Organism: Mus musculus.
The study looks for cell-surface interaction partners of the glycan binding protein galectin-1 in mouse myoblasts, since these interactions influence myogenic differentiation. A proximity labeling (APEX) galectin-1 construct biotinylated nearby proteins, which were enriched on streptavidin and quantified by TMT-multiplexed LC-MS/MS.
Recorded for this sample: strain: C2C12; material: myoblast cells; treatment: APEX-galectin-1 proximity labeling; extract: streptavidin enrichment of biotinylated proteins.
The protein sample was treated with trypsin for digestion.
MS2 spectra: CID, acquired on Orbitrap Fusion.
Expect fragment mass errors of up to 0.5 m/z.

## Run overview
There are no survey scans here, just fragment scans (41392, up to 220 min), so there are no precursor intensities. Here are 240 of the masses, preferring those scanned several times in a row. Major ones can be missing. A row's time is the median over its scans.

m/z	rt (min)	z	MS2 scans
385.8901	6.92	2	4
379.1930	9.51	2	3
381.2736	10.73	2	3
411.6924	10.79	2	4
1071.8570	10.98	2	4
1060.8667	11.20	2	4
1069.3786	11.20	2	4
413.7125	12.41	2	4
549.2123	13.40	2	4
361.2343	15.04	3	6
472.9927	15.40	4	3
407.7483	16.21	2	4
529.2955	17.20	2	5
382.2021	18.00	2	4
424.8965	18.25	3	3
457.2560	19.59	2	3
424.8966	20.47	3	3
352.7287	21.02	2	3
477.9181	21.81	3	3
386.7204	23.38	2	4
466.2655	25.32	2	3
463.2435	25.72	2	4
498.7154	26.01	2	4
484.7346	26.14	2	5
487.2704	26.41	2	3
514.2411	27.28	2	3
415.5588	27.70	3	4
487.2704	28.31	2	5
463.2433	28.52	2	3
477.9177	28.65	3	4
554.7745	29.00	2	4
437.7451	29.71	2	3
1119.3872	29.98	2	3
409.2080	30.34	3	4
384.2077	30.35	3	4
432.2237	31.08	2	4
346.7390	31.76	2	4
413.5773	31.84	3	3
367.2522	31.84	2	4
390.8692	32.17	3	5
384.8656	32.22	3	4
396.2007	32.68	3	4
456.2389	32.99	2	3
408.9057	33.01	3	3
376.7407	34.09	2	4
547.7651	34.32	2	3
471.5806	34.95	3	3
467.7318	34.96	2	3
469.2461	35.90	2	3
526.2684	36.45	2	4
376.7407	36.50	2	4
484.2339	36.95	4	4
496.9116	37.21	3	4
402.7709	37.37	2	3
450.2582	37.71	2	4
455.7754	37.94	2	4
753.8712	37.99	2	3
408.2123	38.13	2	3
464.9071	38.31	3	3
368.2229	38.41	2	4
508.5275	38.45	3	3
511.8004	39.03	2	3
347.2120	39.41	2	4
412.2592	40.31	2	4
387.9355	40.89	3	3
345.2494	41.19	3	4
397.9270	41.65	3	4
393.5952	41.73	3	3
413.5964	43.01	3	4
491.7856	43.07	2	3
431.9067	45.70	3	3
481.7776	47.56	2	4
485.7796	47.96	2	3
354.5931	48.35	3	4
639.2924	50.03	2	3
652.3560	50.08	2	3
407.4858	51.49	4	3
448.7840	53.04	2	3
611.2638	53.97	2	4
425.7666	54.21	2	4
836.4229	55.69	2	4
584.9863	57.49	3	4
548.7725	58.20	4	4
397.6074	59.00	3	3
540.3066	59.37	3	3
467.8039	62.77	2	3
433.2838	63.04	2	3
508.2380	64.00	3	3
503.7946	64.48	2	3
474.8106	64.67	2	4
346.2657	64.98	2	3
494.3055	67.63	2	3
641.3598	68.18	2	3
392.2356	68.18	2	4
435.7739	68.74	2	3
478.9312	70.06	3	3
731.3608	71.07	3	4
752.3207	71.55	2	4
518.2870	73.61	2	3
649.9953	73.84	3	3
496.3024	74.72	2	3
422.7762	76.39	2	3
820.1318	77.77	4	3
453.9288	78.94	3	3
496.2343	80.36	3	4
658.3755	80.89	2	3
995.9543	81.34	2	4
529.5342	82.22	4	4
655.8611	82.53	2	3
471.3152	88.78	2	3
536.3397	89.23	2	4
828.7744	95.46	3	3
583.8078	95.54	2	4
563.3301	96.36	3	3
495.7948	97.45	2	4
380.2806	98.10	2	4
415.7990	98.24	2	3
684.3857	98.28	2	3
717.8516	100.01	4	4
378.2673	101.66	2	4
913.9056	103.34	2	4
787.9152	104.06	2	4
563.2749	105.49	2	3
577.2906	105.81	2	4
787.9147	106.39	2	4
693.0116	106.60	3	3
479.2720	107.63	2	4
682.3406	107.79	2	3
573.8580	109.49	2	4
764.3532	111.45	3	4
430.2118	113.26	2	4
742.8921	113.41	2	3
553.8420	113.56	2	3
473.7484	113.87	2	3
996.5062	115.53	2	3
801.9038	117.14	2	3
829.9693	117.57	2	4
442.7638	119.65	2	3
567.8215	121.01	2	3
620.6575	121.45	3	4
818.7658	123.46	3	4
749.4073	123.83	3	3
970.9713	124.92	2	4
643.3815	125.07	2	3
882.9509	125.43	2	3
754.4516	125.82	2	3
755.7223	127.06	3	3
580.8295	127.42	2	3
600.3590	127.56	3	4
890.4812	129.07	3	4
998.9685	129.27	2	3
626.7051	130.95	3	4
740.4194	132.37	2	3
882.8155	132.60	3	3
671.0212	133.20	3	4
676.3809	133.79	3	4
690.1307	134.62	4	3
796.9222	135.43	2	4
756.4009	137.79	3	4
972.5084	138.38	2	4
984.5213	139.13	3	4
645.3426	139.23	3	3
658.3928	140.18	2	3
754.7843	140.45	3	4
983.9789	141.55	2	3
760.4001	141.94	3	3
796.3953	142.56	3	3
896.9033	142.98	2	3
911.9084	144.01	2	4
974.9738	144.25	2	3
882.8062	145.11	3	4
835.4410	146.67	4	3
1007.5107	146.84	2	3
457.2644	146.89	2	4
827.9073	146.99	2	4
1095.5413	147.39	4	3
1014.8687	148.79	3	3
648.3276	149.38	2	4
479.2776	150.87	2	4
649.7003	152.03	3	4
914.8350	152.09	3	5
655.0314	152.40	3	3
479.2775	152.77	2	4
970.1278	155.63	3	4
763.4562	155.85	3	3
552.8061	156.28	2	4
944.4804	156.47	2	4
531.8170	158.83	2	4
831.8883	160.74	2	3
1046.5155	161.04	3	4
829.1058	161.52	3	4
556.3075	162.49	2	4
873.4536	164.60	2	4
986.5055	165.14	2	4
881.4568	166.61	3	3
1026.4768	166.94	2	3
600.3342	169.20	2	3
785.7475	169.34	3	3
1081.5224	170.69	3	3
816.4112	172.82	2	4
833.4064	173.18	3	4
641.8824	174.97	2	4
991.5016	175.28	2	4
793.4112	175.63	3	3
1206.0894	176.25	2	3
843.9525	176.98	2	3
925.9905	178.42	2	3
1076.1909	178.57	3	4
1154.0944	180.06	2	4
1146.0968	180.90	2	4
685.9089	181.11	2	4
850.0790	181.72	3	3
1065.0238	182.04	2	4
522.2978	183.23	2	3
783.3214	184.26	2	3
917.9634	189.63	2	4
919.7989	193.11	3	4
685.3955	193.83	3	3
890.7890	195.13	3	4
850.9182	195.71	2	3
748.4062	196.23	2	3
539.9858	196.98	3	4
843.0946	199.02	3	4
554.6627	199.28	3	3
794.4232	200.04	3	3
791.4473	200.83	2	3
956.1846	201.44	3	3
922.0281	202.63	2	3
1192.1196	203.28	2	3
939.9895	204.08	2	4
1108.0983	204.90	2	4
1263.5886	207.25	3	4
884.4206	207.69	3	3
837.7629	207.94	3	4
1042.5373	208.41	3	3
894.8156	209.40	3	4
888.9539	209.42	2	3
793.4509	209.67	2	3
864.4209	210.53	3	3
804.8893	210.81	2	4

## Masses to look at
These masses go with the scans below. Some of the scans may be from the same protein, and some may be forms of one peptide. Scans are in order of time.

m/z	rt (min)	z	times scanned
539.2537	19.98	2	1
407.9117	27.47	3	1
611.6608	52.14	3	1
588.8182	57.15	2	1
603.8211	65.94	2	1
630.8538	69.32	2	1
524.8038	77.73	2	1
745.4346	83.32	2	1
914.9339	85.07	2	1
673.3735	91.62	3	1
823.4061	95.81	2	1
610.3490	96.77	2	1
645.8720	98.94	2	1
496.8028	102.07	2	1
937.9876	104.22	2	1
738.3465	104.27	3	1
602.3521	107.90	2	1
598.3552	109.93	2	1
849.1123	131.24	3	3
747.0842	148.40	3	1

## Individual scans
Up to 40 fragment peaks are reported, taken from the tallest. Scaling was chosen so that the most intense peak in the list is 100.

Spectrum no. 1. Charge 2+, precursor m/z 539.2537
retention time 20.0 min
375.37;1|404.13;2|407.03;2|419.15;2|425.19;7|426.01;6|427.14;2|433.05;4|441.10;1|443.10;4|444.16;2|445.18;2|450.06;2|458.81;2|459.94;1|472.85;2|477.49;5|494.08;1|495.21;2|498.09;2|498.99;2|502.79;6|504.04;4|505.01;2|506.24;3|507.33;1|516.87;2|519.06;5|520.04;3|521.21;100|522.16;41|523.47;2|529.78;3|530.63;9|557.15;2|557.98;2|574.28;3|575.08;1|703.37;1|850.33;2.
Likeliest peptide: LNM[Oxidation]EPNSTR
Probability correct: 45%
Not ruled out: none
Source protein: Cd155 (Pvr, Q91WP1), if the peptide is right
Peak assignments:
  574.28 y5
  850.33 y7
  504.04 b4
  557.15 y5-NH3

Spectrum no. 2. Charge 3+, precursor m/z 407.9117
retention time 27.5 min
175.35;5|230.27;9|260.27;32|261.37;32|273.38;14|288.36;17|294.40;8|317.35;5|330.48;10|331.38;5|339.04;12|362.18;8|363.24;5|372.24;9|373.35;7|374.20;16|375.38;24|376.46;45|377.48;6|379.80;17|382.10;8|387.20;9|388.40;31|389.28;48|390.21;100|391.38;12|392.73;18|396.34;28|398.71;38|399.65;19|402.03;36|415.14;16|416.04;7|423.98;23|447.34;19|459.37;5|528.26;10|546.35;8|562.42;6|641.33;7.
Likeliest peptide: K[TMT6plex]TSNDAK[TMT6plex]
Probability correct: 60%
Not ruled out: [TMT6plex]-KTSNDAK[TMT6plex] - 15%
These differ only in where the modification sits.
Source protein: Protein disulfide-isomerase A4 (Pdia4, P08003), if the peptide is right
Peak assignments, assuming the first:
  376.46 y1
  447.34 y2
  562.42 y3
  339.04 y4++
  382.10 y5++
  459.37 b2
  230.27 b2++
  546.35 b3
  388.40 b5++
  528.26 b3-H2O
  423.98 b6++ or y6-H2O++
  402.03 precursor-H2O+++
  377.48 y1 M+1

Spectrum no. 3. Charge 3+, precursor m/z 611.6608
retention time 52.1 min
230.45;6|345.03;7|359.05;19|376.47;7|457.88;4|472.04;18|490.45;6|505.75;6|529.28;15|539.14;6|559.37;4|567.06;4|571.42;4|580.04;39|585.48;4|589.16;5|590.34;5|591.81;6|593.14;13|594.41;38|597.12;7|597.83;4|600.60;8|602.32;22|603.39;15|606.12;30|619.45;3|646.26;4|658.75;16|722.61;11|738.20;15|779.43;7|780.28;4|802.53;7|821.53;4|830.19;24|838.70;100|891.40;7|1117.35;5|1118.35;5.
Likeliest peptide: [TMT6plex]-EK[TMT6plex]PENMQQNTR
Probability correct: 99%
Not ruled out: none
Source protein: Cd155 (Pvr, Q91WP1)
Peak assignments:
  646.26 y5
  891.40 y7
  1117.35 y9
  559.37 y9++
  738.20 y10++
  472.04 b4++
  529.28 b5++
  594.41 b6++
  658.75 b7++
  722.61 b8++
  779.43 b9++
  830.19 b10++
  585.48 b6-H2O++
  359.05 b1 or b2++

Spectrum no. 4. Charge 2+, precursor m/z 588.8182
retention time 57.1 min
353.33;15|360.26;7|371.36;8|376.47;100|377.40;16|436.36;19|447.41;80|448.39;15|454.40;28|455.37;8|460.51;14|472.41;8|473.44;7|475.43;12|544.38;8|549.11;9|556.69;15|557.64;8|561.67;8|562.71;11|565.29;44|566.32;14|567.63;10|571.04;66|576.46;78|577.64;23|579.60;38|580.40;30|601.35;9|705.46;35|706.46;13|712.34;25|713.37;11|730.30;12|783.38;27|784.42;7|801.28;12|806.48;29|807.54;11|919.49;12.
Likeliest peptide: EQLTEEAK[TMT6plex]
Probability correct: 99%
Not ruled out: none
Source protein: DnaJ homolog subfamily B member 11 (Dnajb11, Q99KV1)
Peak assignments:
  376.47 y1
  447.41 y2
  576.46 y3
  705.46 y4
  806.48 y5
  919.49 y6
  460.51 y6++
  371.36 b3
  472.41 b4
  601.35 b5
  730.30 b6
  801.28 b7
  454.40 b4-H2O
  712.34 b6-H2O
  783.38 b7-H2O
  353.33 b3-H2O or y4++
  579.60 precursor-H2O++
  377.40 y1 M+1
  448.39 y2 M+1
  455.37 b4-H2O M+1
  577.64 y3 M+1
  706.46 y4 M+1
  807.54 y5 M+1

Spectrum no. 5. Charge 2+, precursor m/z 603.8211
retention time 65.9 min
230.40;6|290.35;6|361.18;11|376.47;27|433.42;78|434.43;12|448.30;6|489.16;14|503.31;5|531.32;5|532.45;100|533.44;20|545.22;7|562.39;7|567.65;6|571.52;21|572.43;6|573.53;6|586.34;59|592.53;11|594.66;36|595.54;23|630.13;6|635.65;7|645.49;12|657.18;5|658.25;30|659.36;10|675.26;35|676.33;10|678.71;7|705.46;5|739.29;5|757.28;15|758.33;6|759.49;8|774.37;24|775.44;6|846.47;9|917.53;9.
Likeliest peptide: C[Carbamidomethyl]EASNIVGK[TMT6plex]
Probability correct: 99%
Not ruled out: none
Source protein: Cell adhesion molecule 1 (Cadm1, Q8R5M8)
Peak assignments:
  376.47 y1
  433.42 y2
  532.45 y3
  645.49 y4
  759.49 y5
  846.47 y6
  917.53 y7
  361.18 b3
  448.30 b4
  562.39 b5
  675.26 b6
  774.37 b7
  545.22 b5-NH3
  657.18 b6-H2O
  658.25 b6-NH3
  757.28 b7-NH3
  594.66 precursor-H2O++
  434.43 y2 M+1
  533.44 y3 M+1
  659.36 b6-NH3 M+1
  676.33 b6 M+1
  758.33 b7-NH3 M+1
  775.44 b7 M+1

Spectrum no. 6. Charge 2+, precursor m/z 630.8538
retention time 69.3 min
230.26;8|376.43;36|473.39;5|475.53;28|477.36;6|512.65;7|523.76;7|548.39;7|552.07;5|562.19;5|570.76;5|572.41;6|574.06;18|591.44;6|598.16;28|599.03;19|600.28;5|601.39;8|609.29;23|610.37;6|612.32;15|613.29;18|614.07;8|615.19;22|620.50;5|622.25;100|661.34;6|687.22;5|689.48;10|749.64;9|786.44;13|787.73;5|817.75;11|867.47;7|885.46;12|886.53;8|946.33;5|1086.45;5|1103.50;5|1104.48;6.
Likeliest peptide: ASGVEGADVVK[TMT6plex]
Probability correct: 99%
Not ruled out: none
Source protein: Hexokinase-1 (Hk1, P17710)
Peak assignments:
  376.43 y1
  475.53 y2
  689.48 y4
  817.75 y6
  552.07 y9++
  572.41 b7
  687.22 b8
  786.44 b9
  885.46 b10
  867.47 b10-H2O
  473.39 a6
  622.25 precursor-H2O++
  886.53 b10 M+1

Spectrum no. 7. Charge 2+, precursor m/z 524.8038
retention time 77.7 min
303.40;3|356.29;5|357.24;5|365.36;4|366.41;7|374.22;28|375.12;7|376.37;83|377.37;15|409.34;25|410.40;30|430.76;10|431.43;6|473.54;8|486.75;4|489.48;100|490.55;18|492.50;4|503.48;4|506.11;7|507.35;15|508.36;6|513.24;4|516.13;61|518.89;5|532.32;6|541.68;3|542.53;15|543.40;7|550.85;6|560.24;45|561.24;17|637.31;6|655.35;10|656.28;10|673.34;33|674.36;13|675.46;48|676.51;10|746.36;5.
Likeliest peptide: STNAWLK[TMT6plex]
Probability correct: 99%
Not ruled out: none
Source protein: Cd155 (Pvr, Q91WP1)
Peak assignments:
  376.37 y1
  489.48 y2
  675.46 y3
  430.76 y5++
  374.22 b4
  560.24 b5
  673.34 b6
  356.29 b4-H2O
  655.35 b6-H2O
  532.32 a5
  516.13 precursor-H2O++
  375.12 b4 M+1
  377.37 y1 M+1
  490.55 y2 M+1
  561.24 b5 M+1
  674.36 b6 M+1
  676.51 y3 M+1

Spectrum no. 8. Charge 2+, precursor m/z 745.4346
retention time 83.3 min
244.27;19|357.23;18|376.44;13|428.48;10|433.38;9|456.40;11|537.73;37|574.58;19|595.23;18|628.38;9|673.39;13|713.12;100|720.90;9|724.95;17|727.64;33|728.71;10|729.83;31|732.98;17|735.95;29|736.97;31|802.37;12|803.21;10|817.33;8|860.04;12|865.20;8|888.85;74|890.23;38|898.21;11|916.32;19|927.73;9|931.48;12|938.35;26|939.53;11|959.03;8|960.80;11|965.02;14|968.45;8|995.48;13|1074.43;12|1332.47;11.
Compared with scan 6, the neutral mass is about 229.16 Da heavier. Shared peaks include that scan's y1 and y6. Shifted by that mass: that scan's b8 to 916.32.
Likeliest peptide: [TMT6plex]-ASGVEGADVVK[TMT6plex]
Probability correct: 90%
Not ruled out: none
Source protein: Hexokinase-1 (Hk1, P17710)
Peak assignments:
  376.44 y1
  574.58 y3
  817.33 y6
  673.39 b5
  916.32 b8

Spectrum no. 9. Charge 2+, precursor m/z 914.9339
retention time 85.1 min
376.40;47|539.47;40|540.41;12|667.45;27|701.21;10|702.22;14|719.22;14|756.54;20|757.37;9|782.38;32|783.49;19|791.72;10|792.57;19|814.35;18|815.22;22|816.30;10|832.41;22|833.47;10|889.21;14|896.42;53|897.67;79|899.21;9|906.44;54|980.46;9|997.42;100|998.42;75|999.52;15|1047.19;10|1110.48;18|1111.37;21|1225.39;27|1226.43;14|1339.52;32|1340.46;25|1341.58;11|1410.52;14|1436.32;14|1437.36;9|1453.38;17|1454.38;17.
Likeliest peptide: MDATANDITNDQYK[TMT6plex]
Probability correct: 99%
Not ruled out: none
Source protein: Protein disulfide-isomerase A4 (Pdia4, P08003)
Peak assignments:
  376.40 y1
  539.47 y2
  667.45 y3
  782.38 y4
  896.42 y5
  997.42 y6
  1110.48 y7
  1225.39 y8
  1339.52 y9
  1410.52 y10
  756.54 y11++
  791.72 y12++
  719.22 b7
  832.41 b8
  1047.19 b10
  1453.38 b13
  980.46 y6-NH3
  701.21 b7-H2O
  702.22 b7-NH3
  814.35 b8-H2O
  815.22 b8-NH3
  540.41 y2 M+1
  783.49 y4 M+1
  816.30 b8-NH3 M+1
  833.47 b8 M+1
  998.42 y6 M+1
  1226.43 y8 M+1
  1340.46 y9 M+1
  1454.38 b13 M+1

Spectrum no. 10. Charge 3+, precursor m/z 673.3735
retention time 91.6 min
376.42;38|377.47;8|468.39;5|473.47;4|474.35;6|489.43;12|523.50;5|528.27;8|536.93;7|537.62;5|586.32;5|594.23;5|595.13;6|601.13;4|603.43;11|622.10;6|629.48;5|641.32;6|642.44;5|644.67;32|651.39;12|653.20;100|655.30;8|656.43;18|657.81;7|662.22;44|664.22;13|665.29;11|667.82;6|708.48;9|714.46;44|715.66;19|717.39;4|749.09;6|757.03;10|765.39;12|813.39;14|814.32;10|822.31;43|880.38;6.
Likeliest peptide: K[TMT6plex]GEGLPNFDNNNIK[TMT6plex]
Probability correct: 85%
Not ruled out: [TMT6plex]-KGEGLPNFDNNNIK[TMT6plex] - 10%
These differ only in where the modification sits.
Source protein: DnaJ homolog subfamily B member 11 (Dnajb11, Q99KV1)
Peak assignments, assuming the first:
  376.42 y1
  489.43 y2
  603.43 y3
  717.39 y4
  653.20 y9++
  714.46 b5
  536.93 b8++
  651.39 b10++
  708.48 b11++
  765.39 b12++
  822.31 b13++
  377.47 y1 M+1

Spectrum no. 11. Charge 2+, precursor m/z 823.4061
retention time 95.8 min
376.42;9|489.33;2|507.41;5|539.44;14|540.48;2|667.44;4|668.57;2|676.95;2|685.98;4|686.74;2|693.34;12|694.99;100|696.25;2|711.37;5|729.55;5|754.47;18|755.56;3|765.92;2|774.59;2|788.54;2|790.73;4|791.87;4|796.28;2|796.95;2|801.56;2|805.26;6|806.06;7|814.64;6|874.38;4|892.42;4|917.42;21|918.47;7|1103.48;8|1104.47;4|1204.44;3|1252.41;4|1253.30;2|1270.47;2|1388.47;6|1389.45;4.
Likeliest peptide: EQPSTWYSQYK[TMT6plex]
Probability correct: 99%
Not ruled out: none
Source protein: Isoform 2 of Collagen alpha-1(V) chain (Col5a1, O88207-2)
Peak assignments:
  376.42 y1
  539.44 y2
  667.44 y3
  754.47 y4
  917.42 y5
  1103.48 y6
  694.99 y9++
  729.55 b6
  892.42 b7
  1270.47 b10
  711.37 b6-H2O
  874.38 b7-H2O
  814.64 precursor-H2O++
  540.48 y2 M+1
  668.57 y3 M+1
  755.56 y4 M+1
  918.47 y5 M+1
  1104.47 y6 M+1

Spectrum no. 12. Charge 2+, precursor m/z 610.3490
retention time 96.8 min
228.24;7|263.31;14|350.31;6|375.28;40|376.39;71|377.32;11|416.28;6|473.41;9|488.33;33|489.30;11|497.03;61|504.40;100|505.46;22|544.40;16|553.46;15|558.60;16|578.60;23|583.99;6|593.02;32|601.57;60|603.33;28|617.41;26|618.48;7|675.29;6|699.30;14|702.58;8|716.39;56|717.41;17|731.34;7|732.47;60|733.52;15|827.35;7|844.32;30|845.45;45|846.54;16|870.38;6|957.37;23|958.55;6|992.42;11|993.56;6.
Likeliest peptide: NLM[Oxidation]IDIQK[TMT6plex]
Probability correct: 99%
Not ruled out: none
Source protein: Cell adhesion molecule 1 (Cadm1, Q8R5M8)
Peak assignments:
  376.39 y1
  504.40 y2
  617.41 y3
  732.47 y4
  845.45 y5
  992.42 y6
  497.03 y6++
  553.46 y7++
  228.24 b2
  375.28 b3
  488.33 b4
  603.33 b5
  716.39 b6
  844.32 b7
  544.40 y7-H2O++
  699.30 b6-NH3
  601.57 precursor-H2O++
  377.32 y1 M+1
  489.30 b4 M+1
  505.46 y2 M+1
  618.48 y3 M+1
  717.41 b6 M+1
  733.52 y4 M+1
  846.54 y5 M+1
  993.56 y6 M+1

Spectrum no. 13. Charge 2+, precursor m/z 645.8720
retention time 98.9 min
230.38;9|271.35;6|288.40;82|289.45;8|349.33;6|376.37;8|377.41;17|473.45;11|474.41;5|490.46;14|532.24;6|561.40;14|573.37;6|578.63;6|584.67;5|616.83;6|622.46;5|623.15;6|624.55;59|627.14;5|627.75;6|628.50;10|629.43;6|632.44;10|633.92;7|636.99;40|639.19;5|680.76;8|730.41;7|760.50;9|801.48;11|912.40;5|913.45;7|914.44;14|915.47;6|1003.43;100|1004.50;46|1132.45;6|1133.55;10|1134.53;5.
Likeliest peptide: [TMT6plex]-FLAAQQDLR
Probability correct: 99%
Not ruled out: none
Source protein: Cd155 (Pvr, Q91WP1)
Peak assignments:
  288.40 y2
  730.41 y6
  801.48 y7
  914.44 y8
  377.41 b1
  490.46 b2
  561.40 b3
  632.44 b4
  760.50 b5
  1003.43 b7
  271.35 y2-NH3
  349.33 a1
  636.99 precursor-H2O++
  915.47 y8 M+1
  1004.50 b7 M+1

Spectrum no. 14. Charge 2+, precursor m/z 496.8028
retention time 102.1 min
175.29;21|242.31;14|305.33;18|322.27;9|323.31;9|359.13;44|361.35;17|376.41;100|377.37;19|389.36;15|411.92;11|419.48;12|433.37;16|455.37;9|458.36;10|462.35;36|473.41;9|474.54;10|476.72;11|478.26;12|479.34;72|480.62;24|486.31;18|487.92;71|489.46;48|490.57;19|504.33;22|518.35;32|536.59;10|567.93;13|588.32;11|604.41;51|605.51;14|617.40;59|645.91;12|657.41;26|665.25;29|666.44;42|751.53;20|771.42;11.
Likeliest peptide: LGAFDLK[TMT6plex]
Probability correct: 98%
Not ruled out: none
Source protein: Delta(14)-sterol reductase LBR (Lbr, Q3U9G9) (or a close relative)
Peak assignments:
  376.41 y1
  489.46 y2
  604.41 y3
  751.53 y4
  411.92 y5++
  242.31 b3
  389.36 b4
  504.33 b5
  617.40 b6
  486.31 b5-H2O
  361.35 a4
  487.92 precursor-H2O++
  377.37 y1 M+1
  490.57 y2 M+1
  605.51 y3 M+1

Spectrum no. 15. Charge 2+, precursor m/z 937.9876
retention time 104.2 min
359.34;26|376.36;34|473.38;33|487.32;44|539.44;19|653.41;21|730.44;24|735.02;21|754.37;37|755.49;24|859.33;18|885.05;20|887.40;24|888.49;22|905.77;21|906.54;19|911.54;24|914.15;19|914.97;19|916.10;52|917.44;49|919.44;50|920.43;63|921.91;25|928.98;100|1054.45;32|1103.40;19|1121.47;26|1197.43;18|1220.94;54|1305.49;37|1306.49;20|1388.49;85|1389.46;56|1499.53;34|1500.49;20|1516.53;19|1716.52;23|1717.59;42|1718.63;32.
Against scan 11, this peptide measures about 229.16 Da heavier. The peaks in common include scan 11's y1, y2, y4 and y5. Moved by the same mass: that scan's b7 to 1121.47, b10 to 1499.53.
Likeliest peptide: [TMT6plex]-EQPSTWYSQYK[TMT6plex]
Probability correct: 99%
Not ruled out: none
Source protein: Isoform 2 of Collagen alpha-1(V) chain (Col5a1, O88207-2)
Peak assignments:
  376.36 y1
  539.44 y2
  754.37 y4
  917.44 y5
  1388.49 y9
  1516.53 y10
  487.32 b2
  1121.47 b7
  1499.53 b10
  653.41 b4-H2O
  359.34 b1 or y1-NH3
  1103.40 y6 or b7-H2O
  928.98 precursor-H2O++
  1389.46 y9 M+1
  1500.49 b10 M+1

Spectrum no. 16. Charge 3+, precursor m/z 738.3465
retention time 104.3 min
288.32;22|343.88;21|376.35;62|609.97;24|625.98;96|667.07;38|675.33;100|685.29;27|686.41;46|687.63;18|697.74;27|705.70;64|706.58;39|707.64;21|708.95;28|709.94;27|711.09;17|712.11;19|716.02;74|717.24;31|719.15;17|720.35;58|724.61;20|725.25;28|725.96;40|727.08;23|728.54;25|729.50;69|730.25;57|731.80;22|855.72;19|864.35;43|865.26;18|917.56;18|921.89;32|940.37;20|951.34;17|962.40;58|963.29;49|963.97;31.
Likeliest peptide: FQMTQEVVC[Carbamidomethyl]DEC[Carbamidomethyl]PNVK[TMT6plex]
Probability correct: 80%
Not ruled out: none
Source protein: DnaJ homolog subfamily B member 11 (Dnajb11, Q99KV1), if the peptide is right
Peak assignments:
  376.35 y1
  686.41 y4
  343.88 y4++
  625.98 y8++
  675.33 y9++
  725.25 y10++
  864.35 b7
  865.26 b7 M+1

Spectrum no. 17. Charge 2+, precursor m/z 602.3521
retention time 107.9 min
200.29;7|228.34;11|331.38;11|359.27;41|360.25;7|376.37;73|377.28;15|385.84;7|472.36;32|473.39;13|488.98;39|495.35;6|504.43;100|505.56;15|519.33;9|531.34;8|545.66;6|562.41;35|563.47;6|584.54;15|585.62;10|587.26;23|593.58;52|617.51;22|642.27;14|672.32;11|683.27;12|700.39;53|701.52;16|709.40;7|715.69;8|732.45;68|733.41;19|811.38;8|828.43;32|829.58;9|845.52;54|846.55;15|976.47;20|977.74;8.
Against scan 12, this peptide measures about 15.99 Da lighter. Recurring here: that scan's b2, y1, y2, y3, y4 and y5. Moved by the same mass: scan 12's b3 to 359.27, b4 to 472.36, b5 to 587.26, b6 to 700.39, b7 to 828.43.
Likeliest peptide: NLMIDIQK[TMT6plex]
Probability correct: 99%
Not ruled out: none
Source protein: Cell adhesion molecule 1 (Cadm1, Q8R5M8)
Peak assignments:
  376.37 y1
  504.43 y2
  617.51 y3
  732.45 y4
  845.52 y5
  976.47 y6
  488.98 y6++
  545.66 y7++
  228.34 b2
  359.27 b3
  472.36 b4
  587.26 b5
  700.39 b6
  828.43 b7
  811.38 b7-NH3
  200.29 a2
  331.38 a3
  593.58 precursor-H2O++
  360.25 b3 M+1
  377.28 y1 M+1
  473.39 b4 M+1
  505.56 y2 M+1
  701.52 b6 M+1
  733.41 y4 M+1
  829.58 b7 M+1
  846.55 y5 M+1

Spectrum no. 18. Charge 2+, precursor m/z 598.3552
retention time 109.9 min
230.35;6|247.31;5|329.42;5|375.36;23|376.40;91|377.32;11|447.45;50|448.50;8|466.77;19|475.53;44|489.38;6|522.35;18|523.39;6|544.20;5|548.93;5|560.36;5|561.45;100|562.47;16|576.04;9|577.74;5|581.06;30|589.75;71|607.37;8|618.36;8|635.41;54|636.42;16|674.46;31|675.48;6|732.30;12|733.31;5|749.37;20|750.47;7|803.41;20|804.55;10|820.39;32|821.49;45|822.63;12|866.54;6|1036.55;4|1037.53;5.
Likeliest peptide: VFQFLNAK[TMT6plex]
Probability correct: 99%
Not ruled out: none
Source protein: Large ribosomal subunit protein eL24 (Rpl24, Q8BP67)
Peak assignments:
  376.40 y1
  447.45 y2
  561.45 y3
  674.46 y4
  821.49 y5
  475.53 y6++
  548.93 y7++
  247.31 b2
  375.36 b3
  522.35 b4
  635.41 b5
  749.37 b6
  820.39 b7
  618.36 b5-NH3
  732.30 b6-NH3
  803.41 b7-NH3
  607.37 a5
  589.75 precursor-H2O++
  377.32 y1 M+1
  448.50 y2 M+1
  523.39 b4 M+1
  562.47 y3 M+1
  636.42 b5 M+1
  675.48 y4 M+1
  733.31 b6-NH3 M+1
  750.47 b6 M+1
  804.55 b7-NH3 M+1
  822.63 y5 M+1

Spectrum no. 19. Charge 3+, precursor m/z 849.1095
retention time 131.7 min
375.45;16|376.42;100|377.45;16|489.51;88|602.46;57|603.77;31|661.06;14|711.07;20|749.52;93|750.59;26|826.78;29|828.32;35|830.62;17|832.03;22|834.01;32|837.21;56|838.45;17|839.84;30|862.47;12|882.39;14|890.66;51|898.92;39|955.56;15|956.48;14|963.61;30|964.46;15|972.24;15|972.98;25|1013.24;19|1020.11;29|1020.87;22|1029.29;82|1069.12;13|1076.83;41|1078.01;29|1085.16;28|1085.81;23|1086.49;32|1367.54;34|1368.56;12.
Likeliest peptide: no peptide assigned

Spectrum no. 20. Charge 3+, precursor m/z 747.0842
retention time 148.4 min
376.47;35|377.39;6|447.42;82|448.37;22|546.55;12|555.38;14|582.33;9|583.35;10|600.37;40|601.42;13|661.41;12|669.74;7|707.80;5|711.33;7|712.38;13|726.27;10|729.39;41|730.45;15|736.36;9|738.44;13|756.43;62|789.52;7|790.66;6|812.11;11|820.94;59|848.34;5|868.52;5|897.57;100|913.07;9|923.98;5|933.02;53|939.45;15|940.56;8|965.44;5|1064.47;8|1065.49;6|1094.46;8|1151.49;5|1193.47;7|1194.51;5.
Likeliest peptide: NTAEALEPSPTLILQDVAK[TMT6plex]
Probability correct: 99%
Not ruled out: none
Source protein: Cd155 (Pvr, Q91WP1)
Peak assignments:
  376.47 y1
  447.42 y2
  546.55 y3
  661.41 y4
  789.52 y5
  707.80 y11++
  756.43 y12++
  820.94 y13++
  600.37 b6
  729.39 b7
  669.74 b13++
  726.27 b14++
  582.33 b6-H2O
  583.35 b6-NH3
  711.33 b7-H2O
  712.38 b7-NH3
  1094.46 b11-NH3
  377.39 y1 M+1
  448.37 y2 M+1
  601.42 b6 M+1
  730.45 b7 M+1

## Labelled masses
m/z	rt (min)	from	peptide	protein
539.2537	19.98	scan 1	LNM[Oxidation]EPNSTR (only a guess)	Pvr, if the peptide is right
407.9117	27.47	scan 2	K[TMT6plex]TSNDAK[TMT6plex] (uncertain)	Pdia4, if the peptide is right
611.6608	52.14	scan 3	[TMT6plex]-EK[TMT6plex]PENMQQNTR	Pvr
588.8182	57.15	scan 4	EQLTEEAK[TMT6plex]	Dnajb11
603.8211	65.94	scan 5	C[Carbamidomethyl]EASNIVGK[TMT6plex]	Cadm1
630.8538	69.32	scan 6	ASGVEGADVVK[TMT6plex]	Hk1
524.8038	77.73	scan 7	STNAWLK[TMT6plex]	Pvr
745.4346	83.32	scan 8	[TMT6plex]-ASGVEGADVVK[TMT6plex]	Hk1
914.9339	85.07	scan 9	MDATANDITNDQYK[TMT6plex]	Pdia4
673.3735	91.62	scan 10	K[TMT6plex]GEGLPNFDNNNIK[TMT6plex] (site uncertain)	Dnajb11
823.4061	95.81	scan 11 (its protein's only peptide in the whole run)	EQPSTWYSQYK[TMT6plex]	Col5a1 (rests on one peptide)
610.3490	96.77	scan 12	NLM[Oxidation]IDIQK[TMT6plex]	Cadm1
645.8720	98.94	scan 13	[TMT6plex]-FLAAQQDLR	Pvr
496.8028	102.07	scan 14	LGAFDLK[TMT6plex]	Lbr (or a close relative)
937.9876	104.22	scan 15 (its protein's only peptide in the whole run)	[TMT6plex]-EQPSTWYSQYK[TMT6plex]	Col5a1 (rests on one peptide)
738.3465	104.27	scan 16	FQMTQEVVC[Carbamidomethyl]DEC[Carbamidomethyl]PNVK[TMT6plex] (uncertain)	Dnajb11, if the peptide is right
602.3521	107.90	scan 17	NLMIDIQK[TMT6plex]	Cadm1
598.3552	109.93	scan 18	VFQFLNAK[TMT6plex]	Rpl24
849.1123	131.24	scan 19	no label	-
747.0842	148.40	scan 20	NTAEALEPSPTLILQDVAK[TMT6plex]	Pvr

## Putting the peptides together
- Scans 3, 7, 13 and 20: 4 peptides of Cd155 (Pvr, Q91WP1). These scans cover residues 96-104, 134-140, 147-165 and 335-345 of its 408 residues. Scan 1 may belong here too.
- Scans 4 and 10: 2 peptides of DnaJ homolog subfamily B member 11 (Dnajb11, Q99KV1). These scans cover residues 302-315 and 329-336 of its 358 residues. Scan 16 may belong here too.
- Scans 5, 12 and 17: 2 peptides of Cell adhesion molecule 1 (Cadm1, Q8R5M8). These scans cover residues 149-156 and 316-324 of its 456 residues.